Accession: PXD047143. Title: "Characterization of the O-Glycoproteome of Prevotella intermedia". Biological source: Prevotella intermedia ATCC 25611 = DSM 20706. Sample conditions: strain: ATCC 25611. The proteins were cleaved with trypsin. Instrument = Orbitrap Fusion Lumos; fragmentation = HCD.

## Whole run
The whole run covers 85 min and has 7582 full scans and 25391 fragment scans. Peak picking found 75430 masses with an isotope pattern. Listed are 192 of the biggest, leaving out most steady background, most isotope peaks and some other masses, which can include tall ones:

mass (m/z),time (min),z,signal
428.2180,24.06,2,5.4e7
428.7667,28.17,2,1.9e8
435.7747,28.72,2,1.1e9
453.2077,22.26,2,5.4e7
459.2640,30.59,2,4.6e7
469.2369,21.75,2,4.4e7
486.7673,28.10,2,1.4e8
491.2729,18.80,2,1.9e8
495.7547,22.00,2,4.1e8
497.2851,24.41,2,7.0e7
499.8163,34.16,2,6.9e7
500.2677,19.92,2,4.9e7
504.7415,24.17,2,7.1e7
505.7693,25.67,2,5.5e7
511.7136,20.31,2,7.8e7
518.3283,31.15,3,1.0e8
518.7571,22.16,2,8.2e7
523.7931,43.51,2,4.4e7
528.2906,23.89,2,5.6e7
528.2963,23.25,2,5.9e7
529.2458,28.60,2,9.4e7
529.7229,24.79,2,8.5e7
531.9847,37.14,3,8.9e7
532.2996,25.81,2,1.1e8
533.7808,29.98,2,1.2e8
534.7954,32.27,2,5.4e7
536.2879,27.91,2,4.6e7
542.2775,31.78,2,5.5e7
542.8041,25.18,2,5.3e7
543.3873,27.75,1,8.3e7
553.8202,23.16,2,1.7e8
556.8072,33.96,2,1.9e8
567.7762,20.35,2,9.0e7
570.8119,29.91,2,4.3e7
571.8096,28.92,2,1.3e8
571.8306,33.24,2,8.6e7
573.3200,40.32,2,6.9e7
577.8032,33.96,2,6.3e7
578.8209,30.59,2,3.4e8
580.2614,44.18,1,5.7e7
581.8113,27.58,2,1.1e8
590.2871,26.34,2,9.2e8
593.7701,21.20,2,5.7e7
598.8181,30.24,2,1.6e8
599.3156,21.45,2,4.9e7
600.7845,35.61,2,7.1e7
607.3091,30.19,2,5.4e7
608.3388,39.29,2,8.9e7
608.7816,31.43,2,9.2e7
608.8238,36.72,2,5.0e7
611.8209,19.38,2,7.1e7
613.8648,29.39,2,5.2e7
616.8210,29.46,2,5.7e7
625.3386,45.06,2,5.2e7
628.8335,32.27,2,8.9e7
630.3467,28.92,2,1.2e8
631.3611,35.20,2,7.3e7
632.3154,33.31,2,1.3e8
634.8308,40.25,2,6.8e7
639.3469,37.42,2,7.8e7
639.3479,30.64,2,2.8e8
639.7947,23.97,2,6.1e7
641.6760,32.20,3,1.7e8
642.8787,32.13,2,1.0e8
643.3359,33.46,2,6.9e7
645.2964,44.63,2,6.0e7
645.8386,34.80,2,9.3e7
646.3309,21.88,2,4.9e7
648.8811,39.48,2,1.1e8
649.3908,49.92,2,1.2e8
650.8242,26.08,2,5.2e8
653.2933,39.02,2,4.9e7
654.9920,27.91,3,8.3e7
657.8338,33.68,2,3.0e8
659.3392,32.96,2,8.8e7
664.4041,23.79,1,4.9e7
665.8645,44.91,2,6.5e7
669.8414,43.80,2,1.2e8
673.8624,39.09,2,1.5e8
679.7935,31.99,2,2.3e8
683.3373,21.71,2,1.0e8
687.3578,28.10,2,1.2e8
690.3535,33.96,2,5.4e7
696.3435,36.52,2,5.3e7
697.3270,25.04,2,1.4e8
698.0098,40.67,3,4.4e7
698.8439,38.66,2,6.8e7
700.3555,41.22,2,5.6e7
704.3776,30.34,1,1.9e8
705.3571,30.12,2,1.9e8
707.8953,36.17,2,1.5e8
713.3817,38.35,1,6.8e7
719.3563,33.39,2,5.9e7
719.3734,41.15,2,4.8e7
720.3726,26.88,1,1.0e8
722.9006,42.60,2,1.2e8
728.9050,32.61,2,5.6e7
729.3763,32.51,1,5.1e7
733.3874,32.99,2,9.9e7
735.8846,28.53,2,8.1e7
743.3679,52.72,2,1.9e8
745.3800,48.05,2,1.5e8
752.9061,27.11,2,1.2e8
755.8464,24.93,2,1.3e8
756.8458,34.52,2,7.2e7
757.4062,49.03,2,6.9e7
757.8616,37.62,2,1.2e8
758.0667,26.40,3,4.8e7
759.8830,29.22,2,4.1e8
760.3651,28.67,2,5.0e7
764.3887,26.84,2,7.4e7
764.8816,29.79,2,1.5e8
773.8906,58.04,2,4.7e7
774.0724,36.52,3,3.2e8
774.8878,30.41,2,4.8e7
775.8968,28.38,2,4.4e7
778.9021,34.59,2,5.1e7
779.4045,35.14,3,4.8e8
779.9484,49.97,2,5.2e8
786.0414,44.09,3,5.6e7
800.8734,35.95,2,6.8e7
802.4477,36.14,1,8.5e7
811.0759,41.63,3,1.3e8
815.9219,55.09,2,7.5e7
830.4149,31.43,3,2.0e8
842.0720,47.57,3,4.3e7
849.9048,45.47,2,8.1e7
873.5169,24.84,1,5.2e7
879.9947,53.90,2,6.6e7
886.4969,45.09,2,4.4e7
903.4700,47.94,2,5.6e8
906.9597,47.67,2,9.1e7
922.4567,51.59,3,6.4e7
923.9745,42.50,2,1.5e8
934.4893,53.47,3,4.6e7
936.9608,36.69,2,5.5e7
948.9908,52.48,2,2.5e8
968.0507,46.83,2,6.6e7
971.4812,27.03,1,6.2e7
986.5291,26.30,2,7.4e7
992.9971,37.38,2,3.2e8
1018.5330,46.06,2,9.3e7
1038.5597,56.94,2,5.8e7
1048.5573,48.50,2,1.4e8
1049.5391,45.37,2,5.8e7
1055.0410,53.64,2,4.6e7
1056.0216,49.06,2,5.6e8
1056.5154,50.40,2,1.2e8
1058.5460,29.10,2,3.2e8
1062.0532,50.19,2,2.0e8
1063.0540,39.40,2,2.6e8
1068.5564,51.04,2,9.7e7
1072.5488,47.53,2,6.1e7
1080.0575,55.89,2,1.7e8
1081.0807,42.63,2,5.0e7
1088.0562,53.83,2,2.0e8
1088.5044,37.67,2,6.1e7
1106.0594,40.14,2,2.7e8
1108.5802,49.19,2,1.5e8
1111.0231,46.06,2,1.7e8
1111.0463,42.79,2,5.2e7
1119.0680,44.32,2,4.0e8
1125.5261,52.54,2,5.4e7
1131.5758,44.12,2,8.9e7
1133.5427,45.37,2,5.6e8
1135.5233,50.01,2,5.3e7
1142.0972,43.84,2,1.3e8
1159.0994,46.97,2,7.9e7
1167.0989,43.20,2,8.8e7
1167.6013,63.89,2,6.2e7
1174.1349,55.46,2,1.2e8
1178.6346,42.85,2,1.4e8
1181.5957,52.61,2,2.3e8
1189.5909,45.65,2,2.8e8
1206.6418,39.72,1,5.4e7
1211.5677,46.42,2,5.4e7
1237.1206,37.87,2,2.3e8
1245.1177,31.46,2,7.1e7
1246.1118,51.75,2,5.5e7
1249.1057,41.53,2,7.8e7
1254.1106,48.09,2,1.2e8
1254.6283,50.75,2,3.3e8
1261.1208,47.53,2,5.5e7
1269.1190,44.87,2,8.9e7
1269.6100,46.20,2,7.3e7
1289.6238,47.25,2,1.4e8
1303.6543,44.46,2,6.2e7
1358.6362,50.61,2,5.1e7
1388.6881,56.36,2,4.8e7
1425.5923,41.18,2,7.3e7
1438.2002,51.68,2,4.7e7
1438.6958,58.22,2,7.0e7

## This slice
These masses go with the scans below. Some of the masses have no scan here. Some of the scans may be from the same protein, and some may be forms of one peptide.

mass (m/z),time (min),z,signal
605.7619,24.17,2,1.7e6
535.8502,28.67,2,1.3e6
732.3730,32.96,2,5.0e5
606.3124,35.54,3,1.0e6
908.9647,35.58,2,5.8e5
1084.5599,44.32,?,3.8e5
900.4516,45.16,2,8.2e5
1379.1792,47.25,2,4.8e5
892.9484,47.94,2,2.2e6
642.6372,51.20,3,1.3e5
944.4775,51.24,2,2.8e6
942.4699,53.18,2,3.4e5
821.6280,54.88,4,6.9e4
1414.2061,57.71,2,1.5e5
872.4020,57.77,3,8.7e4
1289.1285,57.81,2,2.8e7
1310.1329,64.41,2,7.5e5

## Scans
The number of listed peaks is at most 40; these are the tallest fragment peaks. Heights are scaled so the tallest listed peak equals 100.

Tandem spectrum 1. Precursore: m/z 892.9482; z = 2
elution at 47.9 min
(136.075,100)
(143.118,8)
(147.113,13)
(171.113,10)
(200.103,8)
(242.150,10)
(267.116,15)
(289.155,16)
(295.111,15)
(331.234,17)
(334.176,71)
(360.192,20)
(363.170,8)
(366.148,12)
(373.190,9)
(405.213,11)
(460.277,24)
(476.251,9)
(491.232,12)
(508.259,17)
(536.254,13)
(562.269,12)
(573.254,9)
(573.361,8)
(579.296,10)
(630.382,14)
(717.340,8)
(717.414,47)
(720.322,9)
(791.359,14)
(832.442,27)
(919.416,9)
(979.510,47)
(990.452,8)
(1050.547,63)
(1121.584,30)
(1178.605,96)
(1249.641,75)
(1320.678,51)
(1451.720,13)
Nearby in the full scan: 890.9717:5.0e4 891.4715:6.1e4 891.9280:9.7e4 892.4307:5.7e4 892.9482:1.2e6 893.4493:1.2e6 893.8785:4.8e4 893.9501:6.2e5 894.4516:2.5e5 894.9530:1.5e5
Proposed sequence: GLYMAAGAAFDSGIEAIK (confident, 99%)
Fragment assignments:
y1 +K 147.113
y3 +AI 331.234
y4 +E 460.277
y5 +I 573.361
y6 +G 630.382
y7 +S 717.414
y8 +D 832.442
y9 +F 979.510
y10 +A 1050.547
y11 +A 1121.584
y12 +G 1178.605
y13 +A 1249.641
y14 +A 1320.678
y15 +M 1451.720
b2 +GL 171.113
b3 +Y 334.176
b5 +MA 536.254
b8-H2O 717.340
a2 143.118
a5 508.259
int AAG 200.103
int YM-CO 267.116
int YM 295.111
int YMA 366.148
Y immonium 136.075

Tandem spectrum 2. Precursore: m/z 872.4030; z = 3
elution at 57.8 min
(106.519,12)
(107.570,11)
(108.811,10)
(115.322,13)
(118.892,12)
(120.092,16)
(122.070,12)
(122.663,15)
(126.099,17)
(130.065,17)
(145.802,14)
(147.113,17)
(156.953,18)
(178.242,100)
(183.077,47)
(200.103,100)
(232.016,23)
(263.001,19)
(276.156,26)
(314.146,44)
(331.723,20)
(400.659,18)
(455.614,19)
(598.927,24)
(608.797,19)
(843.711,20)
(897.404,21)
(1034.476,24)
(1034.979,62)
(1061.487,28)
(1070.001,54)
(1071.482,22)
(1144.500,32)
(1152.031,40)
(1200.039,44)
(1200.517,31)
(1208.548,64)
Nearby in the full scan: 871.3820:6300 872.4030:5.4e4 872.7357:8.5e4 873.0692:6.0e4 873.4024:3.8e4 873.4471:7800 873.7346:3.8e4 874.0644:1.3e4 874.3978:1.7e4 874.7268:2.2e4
Proposed sequence: no reliable match

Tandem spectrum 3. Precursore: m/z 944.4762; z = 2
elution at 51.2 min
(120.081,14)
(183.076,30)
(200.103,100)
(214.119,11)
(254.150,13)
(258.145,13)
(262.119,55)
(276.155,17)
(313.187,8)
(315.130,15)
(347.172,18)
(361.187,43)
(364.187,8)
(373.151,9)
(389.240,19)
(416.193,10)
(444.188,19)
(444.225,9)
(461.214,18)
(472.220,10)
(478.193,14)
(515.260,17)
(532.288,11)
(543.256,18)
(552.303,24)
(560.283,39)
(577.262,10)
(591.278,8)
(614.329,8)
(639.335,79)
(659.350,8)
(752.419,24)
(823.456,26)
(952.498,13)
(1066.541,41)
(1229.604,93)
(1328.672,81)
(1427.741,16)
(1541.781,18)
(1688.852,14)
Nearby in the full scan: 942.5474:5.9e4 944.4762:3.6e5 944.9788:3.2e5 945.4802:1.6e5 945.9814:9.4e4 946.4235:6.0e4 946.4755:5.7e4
Proposed sequence: AQFNVVYNEAISYLEK (confident, 99%)
Fragment assignments:
y2 +EK 276.155
y3 +L 389.240
y4 +Y 552.303
y5 +S 639.335
y6 +I 752.419
y7 +A 823.456
y8 +E 952.498
y9 +N 1066.541
y10 +Y 1229.604
y11 +V 1328.672
y12 +V 1427.741
y13 +N 1541.781
y14 +F 1688.852
b2 +AQ 200.103
b3 +F 347.172
b4 +N 461.214
b5 +V 560.283
b6 +V 659.350
y2-H2O 258.145
b2-NH3 183.076
b4-NH3 444.188
b5-NH3 543.256
a5 532.288
int NV 214.119
int FN 262.119
int NVV 313.187
int NEA 315.130
int FNV 361.187
int ISY 364.187
int YNEA 478.193
F immonium 120.081

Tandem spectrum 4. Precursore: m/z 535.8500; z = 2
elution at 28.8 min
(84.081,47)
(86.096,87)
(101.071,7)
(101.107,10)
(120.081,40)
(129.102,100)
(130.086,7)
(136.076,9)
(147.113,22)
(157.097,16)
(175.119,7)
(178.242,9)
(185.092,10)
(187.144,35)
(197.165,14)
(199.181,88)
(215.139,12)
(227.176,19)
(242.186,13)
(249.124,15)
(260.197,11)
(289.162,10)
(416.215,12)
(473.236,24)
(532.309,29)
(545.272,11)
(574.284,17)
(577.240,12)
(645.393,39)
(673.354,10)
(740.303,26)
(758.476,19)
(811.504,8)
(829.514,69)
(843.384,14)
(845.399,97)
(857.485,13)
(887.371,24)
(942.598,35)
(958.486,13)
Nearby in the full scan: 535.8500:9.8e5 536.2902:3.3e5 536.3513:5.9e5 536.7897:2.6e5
Proposed sequence: KLAIIGSQLK (confident, 99%)
Fragment assignments:
y1 +K 147.113
y2 +L 260.197
y5 +GSQ 532.309
y6 +I 645.393
y7 +I 758.476
y8 +A 829.514
y9 +L 942.598
b2 +KL 242.186
b8 811.504
y1-H2O 129.102
y1-NH3 130.086
a1 101.107
K-NH3 immonium 84.081
L/I immonium 86.096
Q immonium 101.071

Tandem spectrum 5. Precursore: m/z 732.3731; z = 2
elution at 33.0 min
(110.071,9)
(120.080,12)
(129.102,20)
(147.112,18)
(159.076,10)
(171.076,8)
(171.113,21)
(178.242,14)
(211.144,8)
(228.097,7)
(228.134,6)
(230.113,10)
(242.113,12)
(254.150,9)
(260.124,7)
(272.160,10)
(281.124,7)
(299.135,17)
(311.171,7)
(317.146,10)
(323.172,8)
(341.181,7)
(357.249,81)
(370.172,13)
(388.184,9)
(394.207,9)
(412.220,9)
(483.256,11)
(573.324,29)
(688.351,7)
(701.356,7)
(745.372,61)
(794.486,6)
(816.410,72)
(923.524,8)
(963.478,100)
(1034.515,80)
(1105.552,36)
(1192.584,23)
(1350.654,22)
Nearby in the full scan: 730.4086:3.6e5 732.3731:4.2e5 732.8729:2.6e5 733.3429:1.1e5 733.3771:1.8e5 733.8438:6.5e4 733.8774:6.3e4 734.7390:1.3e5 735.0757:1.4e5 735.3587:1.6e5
Proposed sequence: IGTSAAFAGDSEPLK (confident, 99%)
Fragment assignments:
y1 +K 147.112
y3 +PL 357.249
y5 +SE 573.324
y6 +D 688.351
y7 +G 745.372
y8 +A 816.410
y9 +F 963.478
y10 +A 1034.515
y11 +A 1105.552
y12 +S 1192.584
y14 +GT 1350.654
b2 +IG 171.113
b3 +T 272.160
y1-H2O 129.102
b3-H2O 254.150
b4-H2O 341.181
b5-H2O 412.220
b6-H2O 483.256
b8-H2O 701.356
int GT 159.076
int PL 211.144
int SAA 230.113
int TSA-H2O 242.113
int TSA 260.124
int GTSA 317.146
F immonium 120.080

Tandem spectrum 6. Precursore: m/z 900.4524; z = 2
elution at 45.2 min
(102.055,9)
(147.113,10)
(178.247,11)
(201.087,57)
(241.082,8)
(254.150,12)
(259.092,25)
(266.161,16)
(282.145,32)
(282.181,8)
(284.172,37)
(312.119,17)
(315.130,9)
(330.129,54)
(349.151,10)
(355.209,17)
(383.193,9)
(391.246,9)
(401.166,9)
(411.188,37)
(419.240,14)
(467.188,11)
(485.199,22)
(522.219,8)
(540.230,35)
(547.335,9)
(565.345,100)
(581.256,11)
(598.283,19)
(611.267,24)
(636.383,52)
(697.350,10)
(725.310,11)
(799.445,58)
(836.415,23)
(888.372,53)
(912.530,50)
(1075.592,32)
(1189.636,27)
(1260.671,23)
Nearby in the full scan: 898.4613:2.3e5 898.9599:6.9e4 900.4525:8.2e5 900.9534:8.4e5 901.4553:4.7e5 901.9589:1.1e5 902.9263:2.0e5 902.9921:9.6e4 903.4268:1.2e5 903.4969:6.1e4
Proposed sequence: (-17.03)-QVAEEANYLYAPLAHK (confident, 99%)
Fragment assignments:
y1 +K 147.113
y2 +H 284.172
y3 +A 355.209
y5 +PL 565.345
y6 +A 636.383
y7 +Y 799.445
y8 +L 912.530
y9 +Y 1075.592
y10 +N 1189.636
y11 +A 1260.671
b3 +(-17.03)-QVA 282.145
b4 +E 411.188
b5 +E 540.230
b6 +A 611.267
b7 +N 725.310
b8 +Y 888.372
y2-H2O 266.161
y15-NH3++ 836.415
b5-H2O 522.219
a3 254.150
a4 383.193
int AE 201.087
int EE-H2O 241.082
int EE 259.092
int APL 282.181
int AEE-H2O 312.119
int EAN 315.130
int AEE 330.129
int ANY 349.151
int AEEA 401.166
int PLAH 419.240
E immonium 102.055

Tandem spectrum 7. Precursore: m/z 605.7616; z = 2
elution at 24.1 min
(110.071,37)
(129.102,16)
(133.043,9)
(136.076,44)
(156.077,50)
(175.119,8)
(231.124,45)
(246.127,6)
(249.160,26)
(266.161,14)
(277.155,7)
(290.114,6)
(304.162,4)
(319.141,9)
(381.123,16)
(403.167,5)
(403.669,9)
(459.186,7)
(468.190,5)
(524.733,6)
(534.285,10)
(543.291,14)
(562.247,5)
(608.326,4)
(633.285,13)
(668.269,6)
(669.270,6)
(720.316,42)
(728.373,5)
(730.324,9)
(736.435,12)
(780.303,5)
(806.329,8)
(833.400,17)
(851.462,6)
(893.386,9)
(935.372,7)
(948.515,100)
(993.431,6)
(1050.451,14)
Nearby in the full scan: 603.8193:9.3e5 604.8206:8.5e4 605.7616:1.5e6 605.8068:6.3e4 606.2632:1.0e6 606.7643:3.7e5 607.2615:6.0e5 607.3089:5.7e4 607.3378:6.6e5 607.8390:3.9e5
Proposed sequence: YLEHDAYYH (confident, 99%)
Fragment assignments:
y1 +H 156.077
y2 +Y 319.141
y5 +DAY 668.269
y6++ +H 403.167
b2 +YL 277.155
a2 249.160
H immonium 110.071
Y immonium 136.076

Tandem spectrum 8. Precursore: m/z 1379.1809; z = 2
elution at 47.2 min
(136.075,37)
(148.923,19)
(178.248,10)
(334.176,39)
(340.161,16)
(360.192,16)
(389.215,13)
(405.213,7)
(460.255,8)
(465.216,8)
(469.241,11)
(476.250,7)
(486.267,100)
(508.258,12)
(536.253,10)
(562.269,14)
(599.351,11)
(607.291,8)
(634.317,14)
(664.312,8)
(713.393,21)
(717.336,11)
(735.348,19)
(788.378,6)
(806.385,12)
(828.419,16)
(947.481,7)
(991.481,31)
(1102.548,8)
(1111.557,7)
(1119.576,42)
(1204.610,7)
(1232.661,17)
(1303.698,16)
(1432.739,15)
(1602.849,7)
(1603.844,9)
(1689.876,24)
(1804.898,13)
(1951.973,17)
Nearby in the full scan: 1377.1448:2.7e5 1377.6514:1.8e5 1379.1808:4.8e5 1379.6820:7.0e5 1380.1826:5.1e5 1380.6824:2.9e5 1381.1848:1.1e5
Compared with scan 1, the neutral mass is about 972.47 Da heavier. The peaks in common include that scan's b3 and b5. Shifted by that mass: that scan's y1 to 1119.576 (y9 here), y3 to 1303.698 (y11 here), y4 to 1432.739 (y12 here), y6 to 1602.849 (y14 here), y7 to 1689.876 (y15 here).
Proposed sequence: GLYMAAGAAFDSGIEAIKYDNLPNQK (confident, 99%)
Fragment assignments:
y3 +NQK 389.215
y4 +P 486.267
y5 +L 599.351
y6 +N 713.393
y7 +D 828.419
y8 +Y 991.481
y9 +K 1119.576
y10 +I 1232.661
y11 +A 1303.698
y12 +E 1432.739
y14 +GI 1602.849
y15 +S 1689.876
y16 +D 1804.898
y17 +F 1951.973
y21++ 1111.557
b3 +GLY 334.176
b4 +M 465.216
b5 +A 536.253
b6 +A 607.291
b7 +G 664.312
b8 +A 735.348
b9 +A 806.385
y4-NH3 469.241
y9-NH3 1102.548
b8-H2O 717.336
b9-H2O 788.378
a5 508.258
int PNQ 340.161
Y immonium 136.075
y14 isotope 1603.844

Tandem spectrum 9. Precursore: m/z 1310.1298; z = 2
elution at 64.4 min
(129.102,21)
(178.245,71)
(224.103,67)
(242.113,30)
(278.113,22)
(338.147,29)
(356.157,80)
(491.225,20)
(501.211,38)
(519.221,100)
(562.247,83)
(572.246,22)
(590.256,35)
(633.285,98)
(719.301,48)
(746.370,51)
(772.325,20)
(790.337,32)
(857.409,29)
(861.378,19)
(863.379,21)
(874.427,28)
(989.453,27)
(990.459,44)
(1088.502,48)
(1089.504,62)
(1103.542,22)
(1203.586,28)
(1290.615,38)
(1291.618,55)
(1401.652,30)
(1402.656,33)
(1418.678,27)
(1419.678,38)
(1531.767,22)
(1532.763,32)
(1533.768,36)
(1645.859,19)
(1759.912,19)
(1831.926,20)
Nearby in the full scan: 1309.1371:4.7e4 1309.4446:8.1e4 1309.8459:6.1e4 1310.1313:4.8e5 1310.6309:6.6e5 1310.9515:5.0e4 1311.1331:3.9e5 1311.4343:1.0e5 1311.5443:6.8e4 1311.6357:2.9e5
Proposed sequence: (+42.01)-AQNYAEAANLLQSTLDQLAGNDEK (fairly confident, 85%)
Fragment assignments:
y5 562.247
y6 +A 633.285
y7 +L 746.370
y8 +Q 874.427
y9 +D 989.453
y11 +TL 1203.586
y12 +S 1290.615
y13 +Q 1418.678
y14 +L 1531.767
b2 +(+42.01)-AQ 242.113
b3 +N 356.157
b4 +Y 519.221
b5 +A 590.256
b6 +E 719.301
b7 +A 790.337
b8 +A 861.378
b10 +NL 1088.502
y1-H2O 129.102
y8-NH3 857.409
y13-NH3 1401.652
b2-H2O 224.103
b3-H2O 338.147
b4-H2O 501.211
b5-H2O 572.246
b7-H2O 772.325
a4 491.225
int NY 278.113
b10 isotope 1089.504
y12 isotope 1291.618
y13-NH3 isotope 1402.656
y13 isotope 1419.678
y14 isotope 1532.763
y14 2nd isotope 1533.768

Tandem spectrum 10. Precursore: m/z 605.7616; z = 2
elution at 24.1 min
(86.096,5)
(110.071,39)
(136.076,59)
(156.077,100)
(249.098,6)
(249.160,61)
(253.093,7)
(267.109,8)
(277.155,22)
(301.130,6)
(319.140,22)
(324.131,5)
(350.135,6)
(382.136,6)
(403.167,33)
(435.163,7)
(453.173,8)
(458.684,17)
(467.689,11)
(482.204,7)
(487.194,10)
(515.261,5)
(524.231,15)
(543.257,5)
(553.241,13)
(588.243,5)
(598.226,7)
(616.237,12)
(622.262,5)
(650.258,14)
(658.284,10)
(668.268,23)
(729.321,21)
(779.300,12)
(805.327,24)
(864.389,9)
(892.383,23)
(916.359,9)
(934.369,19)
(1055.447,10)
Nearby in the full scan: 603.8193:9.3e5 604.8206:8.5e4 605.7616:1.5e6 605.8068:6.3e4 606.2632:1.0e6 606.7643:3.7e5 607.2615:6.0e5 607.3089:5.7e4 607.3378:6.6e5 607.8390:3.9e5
Same precursor as scan 7 and at about the same time. Recurring here: that scan's b2, y1, y2, y5 and y6++.
Proposed sequence: YLEHDAYYH (confident, 99%)
Fragment assignments:
y1 +H 156.077
y2 +Y 319.140
y3 +Y 482.204
y4 +A 553.241
y5 +D 668.268
y6 +H 805.327
y6++ 403.167
y7 +E 934.369
y7++ 467.689
y8++ +L 524.231
b2 +YL 277.155
b4 +EH 543.257
b5 +D 658.284
b6 +A 729.321
b7 +Y 892.383
b8 +Y 1055.447
y2-H2O 301.130
y5-H2O 650.258
y7-H2O 916.359
y7-H2O++ 458.684
a2 249.160
a4 515.261
a7 864.389
int EH-H2O 249.098
int HD 253.093
int EH 267.109
int HDA 324.131
int DAY 350.135
int EHD 382.136
int EHDA 453.173
int HDAY 487.194
L/I immonium 86.096
H immonium 110.071
Y immonium 136.076

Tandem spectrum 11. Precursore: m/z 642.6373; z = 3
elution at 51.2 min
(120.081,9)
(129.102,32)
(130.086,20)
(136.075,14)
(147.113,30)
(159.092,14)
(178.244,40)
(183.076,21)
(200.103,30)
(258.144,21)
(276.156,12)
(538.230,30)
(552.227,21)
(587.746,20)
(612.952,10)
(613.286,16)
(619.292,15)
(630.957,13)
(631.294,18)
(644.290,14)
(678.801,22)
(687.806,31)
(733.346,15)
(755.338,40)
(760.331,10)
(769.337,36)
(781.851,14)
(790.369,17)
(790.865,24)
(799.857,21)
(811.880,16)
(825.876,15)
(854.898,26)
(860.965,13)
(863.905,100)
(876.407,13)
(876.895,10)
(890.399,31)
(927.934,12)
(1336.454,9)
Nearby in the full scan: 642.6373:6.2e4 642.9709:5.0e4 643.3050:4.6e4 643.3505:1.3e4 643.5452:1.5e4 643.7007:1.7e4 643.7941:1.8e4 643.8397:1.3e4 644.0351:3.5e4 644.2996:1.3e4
Proposed sequence: AQFNVVYNEAISYLEK, carrying a calcium ion in place of two protons (+37.947 Da) at an undetermined site (tentative, 40%)
Fragment assignments:
y1 +K 147.113
y2 +E 276.156
y12++ 733.346
y13++ +N 790.369
y14++ +F 863.905
y15++ +Q 927.934
b2 +AQ 200.103
y1-H2O 129.102
y1-NH3 130.086
y2-H2O 258.144
y13-NH3++ 781.851
y14-H2O++ 854.898
b2-NH3 183.076
F immonium 120.081
Y immonium 136.075
y13++ isotope 790.865

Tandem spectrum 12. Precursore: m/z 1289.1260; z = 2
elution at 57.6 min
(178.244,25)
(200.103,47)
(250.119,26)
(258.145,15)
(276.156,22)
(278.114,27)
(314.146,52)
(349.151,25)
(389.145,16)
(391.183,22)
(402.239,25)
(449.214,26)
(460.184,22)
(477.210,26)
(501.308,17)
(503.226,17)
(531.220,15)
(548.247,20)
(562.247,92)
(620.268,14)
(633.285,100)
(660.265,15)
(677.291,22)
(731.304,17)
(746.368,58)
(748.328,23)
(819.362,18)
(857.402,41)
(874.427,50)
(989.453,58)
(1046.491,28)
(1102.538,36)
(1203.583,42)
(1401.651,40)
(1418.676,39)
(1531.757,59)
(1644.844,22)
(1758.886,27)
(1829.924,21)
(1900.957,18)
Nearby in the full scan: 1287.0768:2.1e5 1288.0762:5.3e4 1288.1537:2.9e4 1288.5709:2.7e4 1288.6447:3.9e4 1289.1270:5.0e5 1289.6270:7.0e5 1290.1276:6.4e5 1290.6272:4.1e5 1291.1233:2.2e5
Compared with scan 9, this peptide measures about 42.01 Da lighter. Recurring here: scan 9's y5, y6, y7, y8, y9, y11, y13 and y14. Shifted by that mass: scan 9's b2 to 200.103, b3 to 314.146, b4 to 477.210, b5 to 548.247, b6 to 677.291.
Proposed sequence: AQNYAEAANLLQSTLDQLAGNDEK (confident, 99%)
Fragment assignments:
y2 +EK 276.156
y3 +D 391.183
y5 +GN 562.247
y6 +A 633.285
y7 +L 746.368
y8 +Q 874.427
y9 +D 989.453
y10 +L 1102.538
y11 +T 1203.583
y13 +QS 1418.676
y14 +L 1531.757
y15 +L 1644.844
y16 +N 1758.886
y17 +A 1829.924
y18 +A 1900.957
b2 +AQ 200.103
b3 +N 314.146
b4 +Y 477.210
b5 +A 548.247
b6 +E 677.291
b7 +A 748.328
b8 +A 819.362
b10 +NL 1046.491
y2-H2O 258.145
y8-NH3 857.402
y13-NH3 1401.651
b4-NH3 460.184
b5-NH3 531.220
b6-NH3 660.265
b7-NH3 731.304
a4 449.214
int NY-CO 250.119
int NY 278.114
int NYA 349.151

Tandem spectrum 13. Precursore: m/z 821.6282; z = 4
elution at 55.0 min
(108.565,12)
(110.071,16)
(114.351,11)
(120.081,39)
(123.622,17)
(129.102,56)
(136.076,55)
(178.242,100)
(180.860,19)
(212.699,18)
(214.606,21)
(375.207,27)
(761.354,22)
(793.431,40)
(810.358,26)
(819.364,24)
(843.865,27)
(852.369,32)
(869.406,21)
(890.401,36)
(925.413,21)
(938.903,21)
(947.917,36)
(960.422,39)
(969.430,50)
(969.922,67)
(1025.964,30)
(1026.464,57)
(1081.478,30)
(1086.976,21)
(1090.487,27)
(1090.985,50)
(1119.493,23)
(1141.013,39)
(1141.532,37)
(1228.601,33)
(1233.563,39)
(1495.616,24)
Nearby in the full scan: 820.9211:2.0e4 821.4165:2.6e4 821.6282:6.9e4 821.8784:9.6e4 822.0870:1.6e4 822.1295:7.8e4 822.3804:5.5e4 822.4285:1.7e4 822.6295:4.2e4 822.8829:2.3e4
Proposed sequence: FKEQDQNLTEIAYFATIYAYQNNDFAK and a calcium ion in place of two protons (+37.947 Da), position not fixed by the fragments (tentative, 40%)
Fragment assignments:
y14++ 852.369
y16++ +AY 969.430
y17++ +I 1025.964
y18++ +E 1090.487
y19++ +T 1141.013
b7 890.401
b10 +LTE 1233.563
y1-H2O 129.102
y14-NH3++ 843.865
y16-H2O++ 960.422
y18-H2O++ 1081.478
F immonium 120.081
Y immonium 136.076
y17++ isotope 1026.464
y18++ isotope 1090.985

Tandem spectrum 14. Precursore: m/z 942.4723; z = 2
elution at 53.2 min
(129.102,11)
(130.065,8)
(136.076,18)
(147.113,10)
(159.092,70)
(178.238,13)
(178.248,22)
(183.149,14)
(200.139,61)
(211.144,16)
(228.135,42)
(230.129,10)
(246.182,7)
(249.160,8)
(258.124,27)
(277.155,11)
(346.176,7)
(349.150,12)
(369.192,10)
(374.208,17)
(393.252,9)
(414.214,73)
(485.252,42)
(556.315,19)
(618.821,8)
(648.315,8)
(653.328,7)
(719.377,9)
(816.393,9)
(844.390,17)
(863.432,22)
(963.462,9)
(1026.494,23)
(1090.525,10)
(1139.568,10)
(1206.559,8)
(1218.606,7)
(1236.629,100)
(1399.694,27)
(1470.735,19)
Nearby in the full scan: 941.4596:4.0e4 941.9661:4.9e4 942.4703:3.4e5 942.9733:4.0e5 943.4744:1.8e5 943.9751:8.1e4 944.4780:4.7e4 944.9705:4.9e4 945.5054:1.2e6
Proposed sequence: NLWAYPLYGSYYFVK (confident, 99%)
Fragment assignments:
y1 +K 147.113
y2 +V 246.182
y3 +F 393.252
y4 +Y 556.315
y5 +Y 719.377
y7 +GS 863.432
y8 +Y 1026.494
y10 +PL 1236.629
y10++ 618.821
y11 +Y 1399.694
y12 +A 1470.735
b2 +NL 228.135
b3 +W 414.214
b4 +A 485.252
b5 +Y 648.315
y1-H2O 129.102
a2 200.139
int PL-CO 183.149
int PL 211.144
int WA-CO 230.129
int LY-CO 249.160
int WA 258.124
int LY 277.155
int YPL 374.208
Y immonium 136.076
W immonium 159.092

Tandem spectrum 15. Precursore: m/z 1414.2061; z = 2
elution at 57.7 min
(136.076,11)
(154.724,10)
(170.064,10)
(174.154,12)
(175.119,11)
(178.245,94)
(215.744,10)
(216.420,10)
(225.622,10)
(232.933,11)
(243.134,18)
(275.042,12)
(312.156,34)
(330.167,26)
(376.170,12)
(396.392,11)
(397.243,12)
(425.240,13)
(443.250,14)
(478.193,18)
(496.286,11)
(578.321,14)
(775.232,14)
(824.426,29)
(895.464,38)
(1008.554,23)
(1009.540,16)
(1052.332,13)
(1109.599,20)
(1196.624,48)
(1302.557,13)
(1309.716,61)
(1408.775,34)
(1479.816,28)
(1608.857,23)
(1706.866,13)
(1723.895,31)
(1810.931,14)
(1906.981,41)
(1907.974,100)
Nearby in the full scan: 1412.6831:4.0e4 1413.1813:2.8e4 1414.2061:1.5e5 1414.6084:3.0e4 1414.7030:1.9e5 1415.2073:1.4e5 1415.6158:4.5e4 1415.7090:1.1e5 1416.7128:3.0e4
Proposed sequence: LESIYAQDPSN(+0.98)EAVLSTLASTYNALR (fairly confident, 95%)
Fragment assignments:
y1 +R 175.119
y7 824.426
y8 +A 895.464
y9 +L 1008.554
y10 +T 1109.599
y11 +S 1196.624
y12 +L 1309.716
y13 +V 1408.775
y14 +A 1479.816
y15 +E 1608.857
y16 +N(+0.98) 1723.895
y17 +S 1810.931
y18 +P 1907.974
b2 +LE 243.134
b3 +S 330.167
b4 +I 443.250
y16-NH3 1706.866
b3-H2O 312.156
b4-H2O 425.240
int YAQD 478.193
Y immonium 136.076

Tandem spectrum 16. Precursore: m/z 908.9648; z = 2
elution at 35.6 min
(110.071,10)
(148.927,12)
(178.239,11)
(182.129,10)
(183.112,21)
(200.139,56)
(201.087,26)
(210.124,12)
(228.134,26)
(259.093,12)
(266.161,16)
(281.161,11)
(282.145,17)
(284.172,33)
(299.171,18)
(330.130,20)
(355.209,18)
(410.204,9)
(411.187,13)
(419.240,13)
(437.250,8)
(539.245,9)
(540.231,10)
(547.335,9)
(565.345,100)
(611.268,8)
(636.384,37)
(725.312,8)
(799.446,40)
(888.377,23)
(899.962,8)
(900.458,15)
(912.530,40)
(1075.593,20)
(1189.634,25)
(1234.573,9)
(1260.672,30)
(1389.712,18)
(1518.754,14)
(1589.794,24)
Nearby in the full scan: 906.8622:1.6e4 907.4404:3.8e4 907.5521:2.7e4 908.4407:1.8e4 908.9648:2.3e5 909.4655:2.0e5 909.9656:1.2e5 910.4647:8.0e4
Against scan 6, the neutral mass is about 17.02 Da heavier. Recurring here: scan 6's y3, y5, y6, y7, y8, y9, y10 and y11. Shifted by that mass: scan 6's b3 to 299.171.
Proposed sequence: QVAEEANYLYAPLAHK (confident, 99%)
Fragment assignments:
y2 +HK 284.172
y3 +A 355.209
y5 +PL 565.345
y6 +A 636.384
y7 +Y 799.446
y8 +L 912.530
y9 +Y 1075.593
y10 +N 1189.634
y11 +A 1260.672
y12 +E 1389.712
y13 +E 1518.754
y14 +A 1589.794
b2 +QV 228.134
b3 +A 299.171
y2-H2O 266.161
b2-H2O 210.124
b3-H2O 281.161
b3-NH3 282.145
b4-H2O 410.204
b4-NH3 411.187
b5-H2O 539.245
b5-NH3 540.231
b6-NH3 611.268
b7-NH3 725.312
b8-NH3 888.377
b11-H2O 1234.573
a2 200.139
prec-H2O++ 899.962
prec-NH3++ 900.458
int AE 201.087
int EE 259.093
int AEE 330.130
int PLAH 419.240
H immonium 110.071

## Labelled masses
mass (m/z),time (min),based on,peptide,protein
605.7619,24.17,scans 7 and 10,YLEHDAYYH,RelA/SpoT family protein (A0A2M8M373)
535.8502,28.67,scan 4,KLAIIGSQLK,Uncharacterized protein (A0A246ESV2)
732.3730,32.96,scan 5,IGTSAAFAGDSEPLK,Uncharacterized protein (A0A246ESV2)
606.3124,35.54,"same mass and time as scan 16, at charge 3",QVAEEANYLYAPLAHK,RelA/SpoT family protein (A0A2M8M373)
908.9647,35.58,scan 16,QVAEEANYLYAPLAHK,RelA/SpoT family protein (A0A2M8M373)
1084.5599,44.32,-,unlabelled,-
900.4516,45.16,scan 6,(-17.03)-QVAEEANYLYAPLAHK,RelA/SpoT family protein (A0A2M8M373)
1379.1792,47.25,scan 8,GLYMAAGAAFDSGIEAIKYDNLPNQK,Uncharacterized protein (A0A246ESV2)
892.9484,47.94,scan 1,GLYMAAGAAFDSGIEAIK,Uncharacterized protein (A0A246ESV2)
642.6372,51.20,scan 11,AQFNVVYNEAISYLEK with a calcium ion in place of two protons (+37.947 Da); the site is not settled (only a guess),"Uncharacterized protein (A0A246ESV2), if the peptide is right"
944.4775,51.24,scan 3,AQFNVVYNEAISYLEK,Uncharacterized protein (A0A246ESV2)
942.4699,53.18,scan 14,NLWAYPLYGSYYFVK,Uncharacterized protein (A0A246ESV2)
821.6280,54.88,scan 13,FKEQDQNLTEIAYFATIYAYQNNDFAK with a calcium ion in place of two protons (+37.947 Da); the site is not settled (only a guess),"Uncharacterized protein (A0A246ESV2), if the peptide is right"
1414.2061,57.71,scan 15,LESIYAQDPSN(+0.98)EAVLSTLASTYNALR,Uncharacterized protein (A0A246ESV2)
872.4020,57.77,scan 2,unlabelled,-
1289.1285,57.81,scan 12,AQNYAEAANLLQSTLDQLAGNDEK,Uncharacterized protein (A0A246ESV2)
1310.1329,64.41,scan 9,(+42.01)-AQNYAEAANLLQSTLDQLAGNDEK,Uncharacterized protein (A0A246ESV2)

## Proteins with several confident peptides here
- Scans 1, 3, 4, 5, 8, 9, 12, 14 and 15: 8 peptides of Uncharacterized protein (CLI71_10695, A0A246ESV2). These scans cover residues 12-26, 31-54, 97-122, 225-234, 246-271, 358-373 and 385-399 of its 417 residues. Scans 11 and 13 may belong here too.
- Scans 6, 7, 10 and 16: 2 peptides of RelA/SpoT family protein (CUB97_09625, A0A2M8M373). These scans cover residues 169-184 and 201-209 of its 732 residues.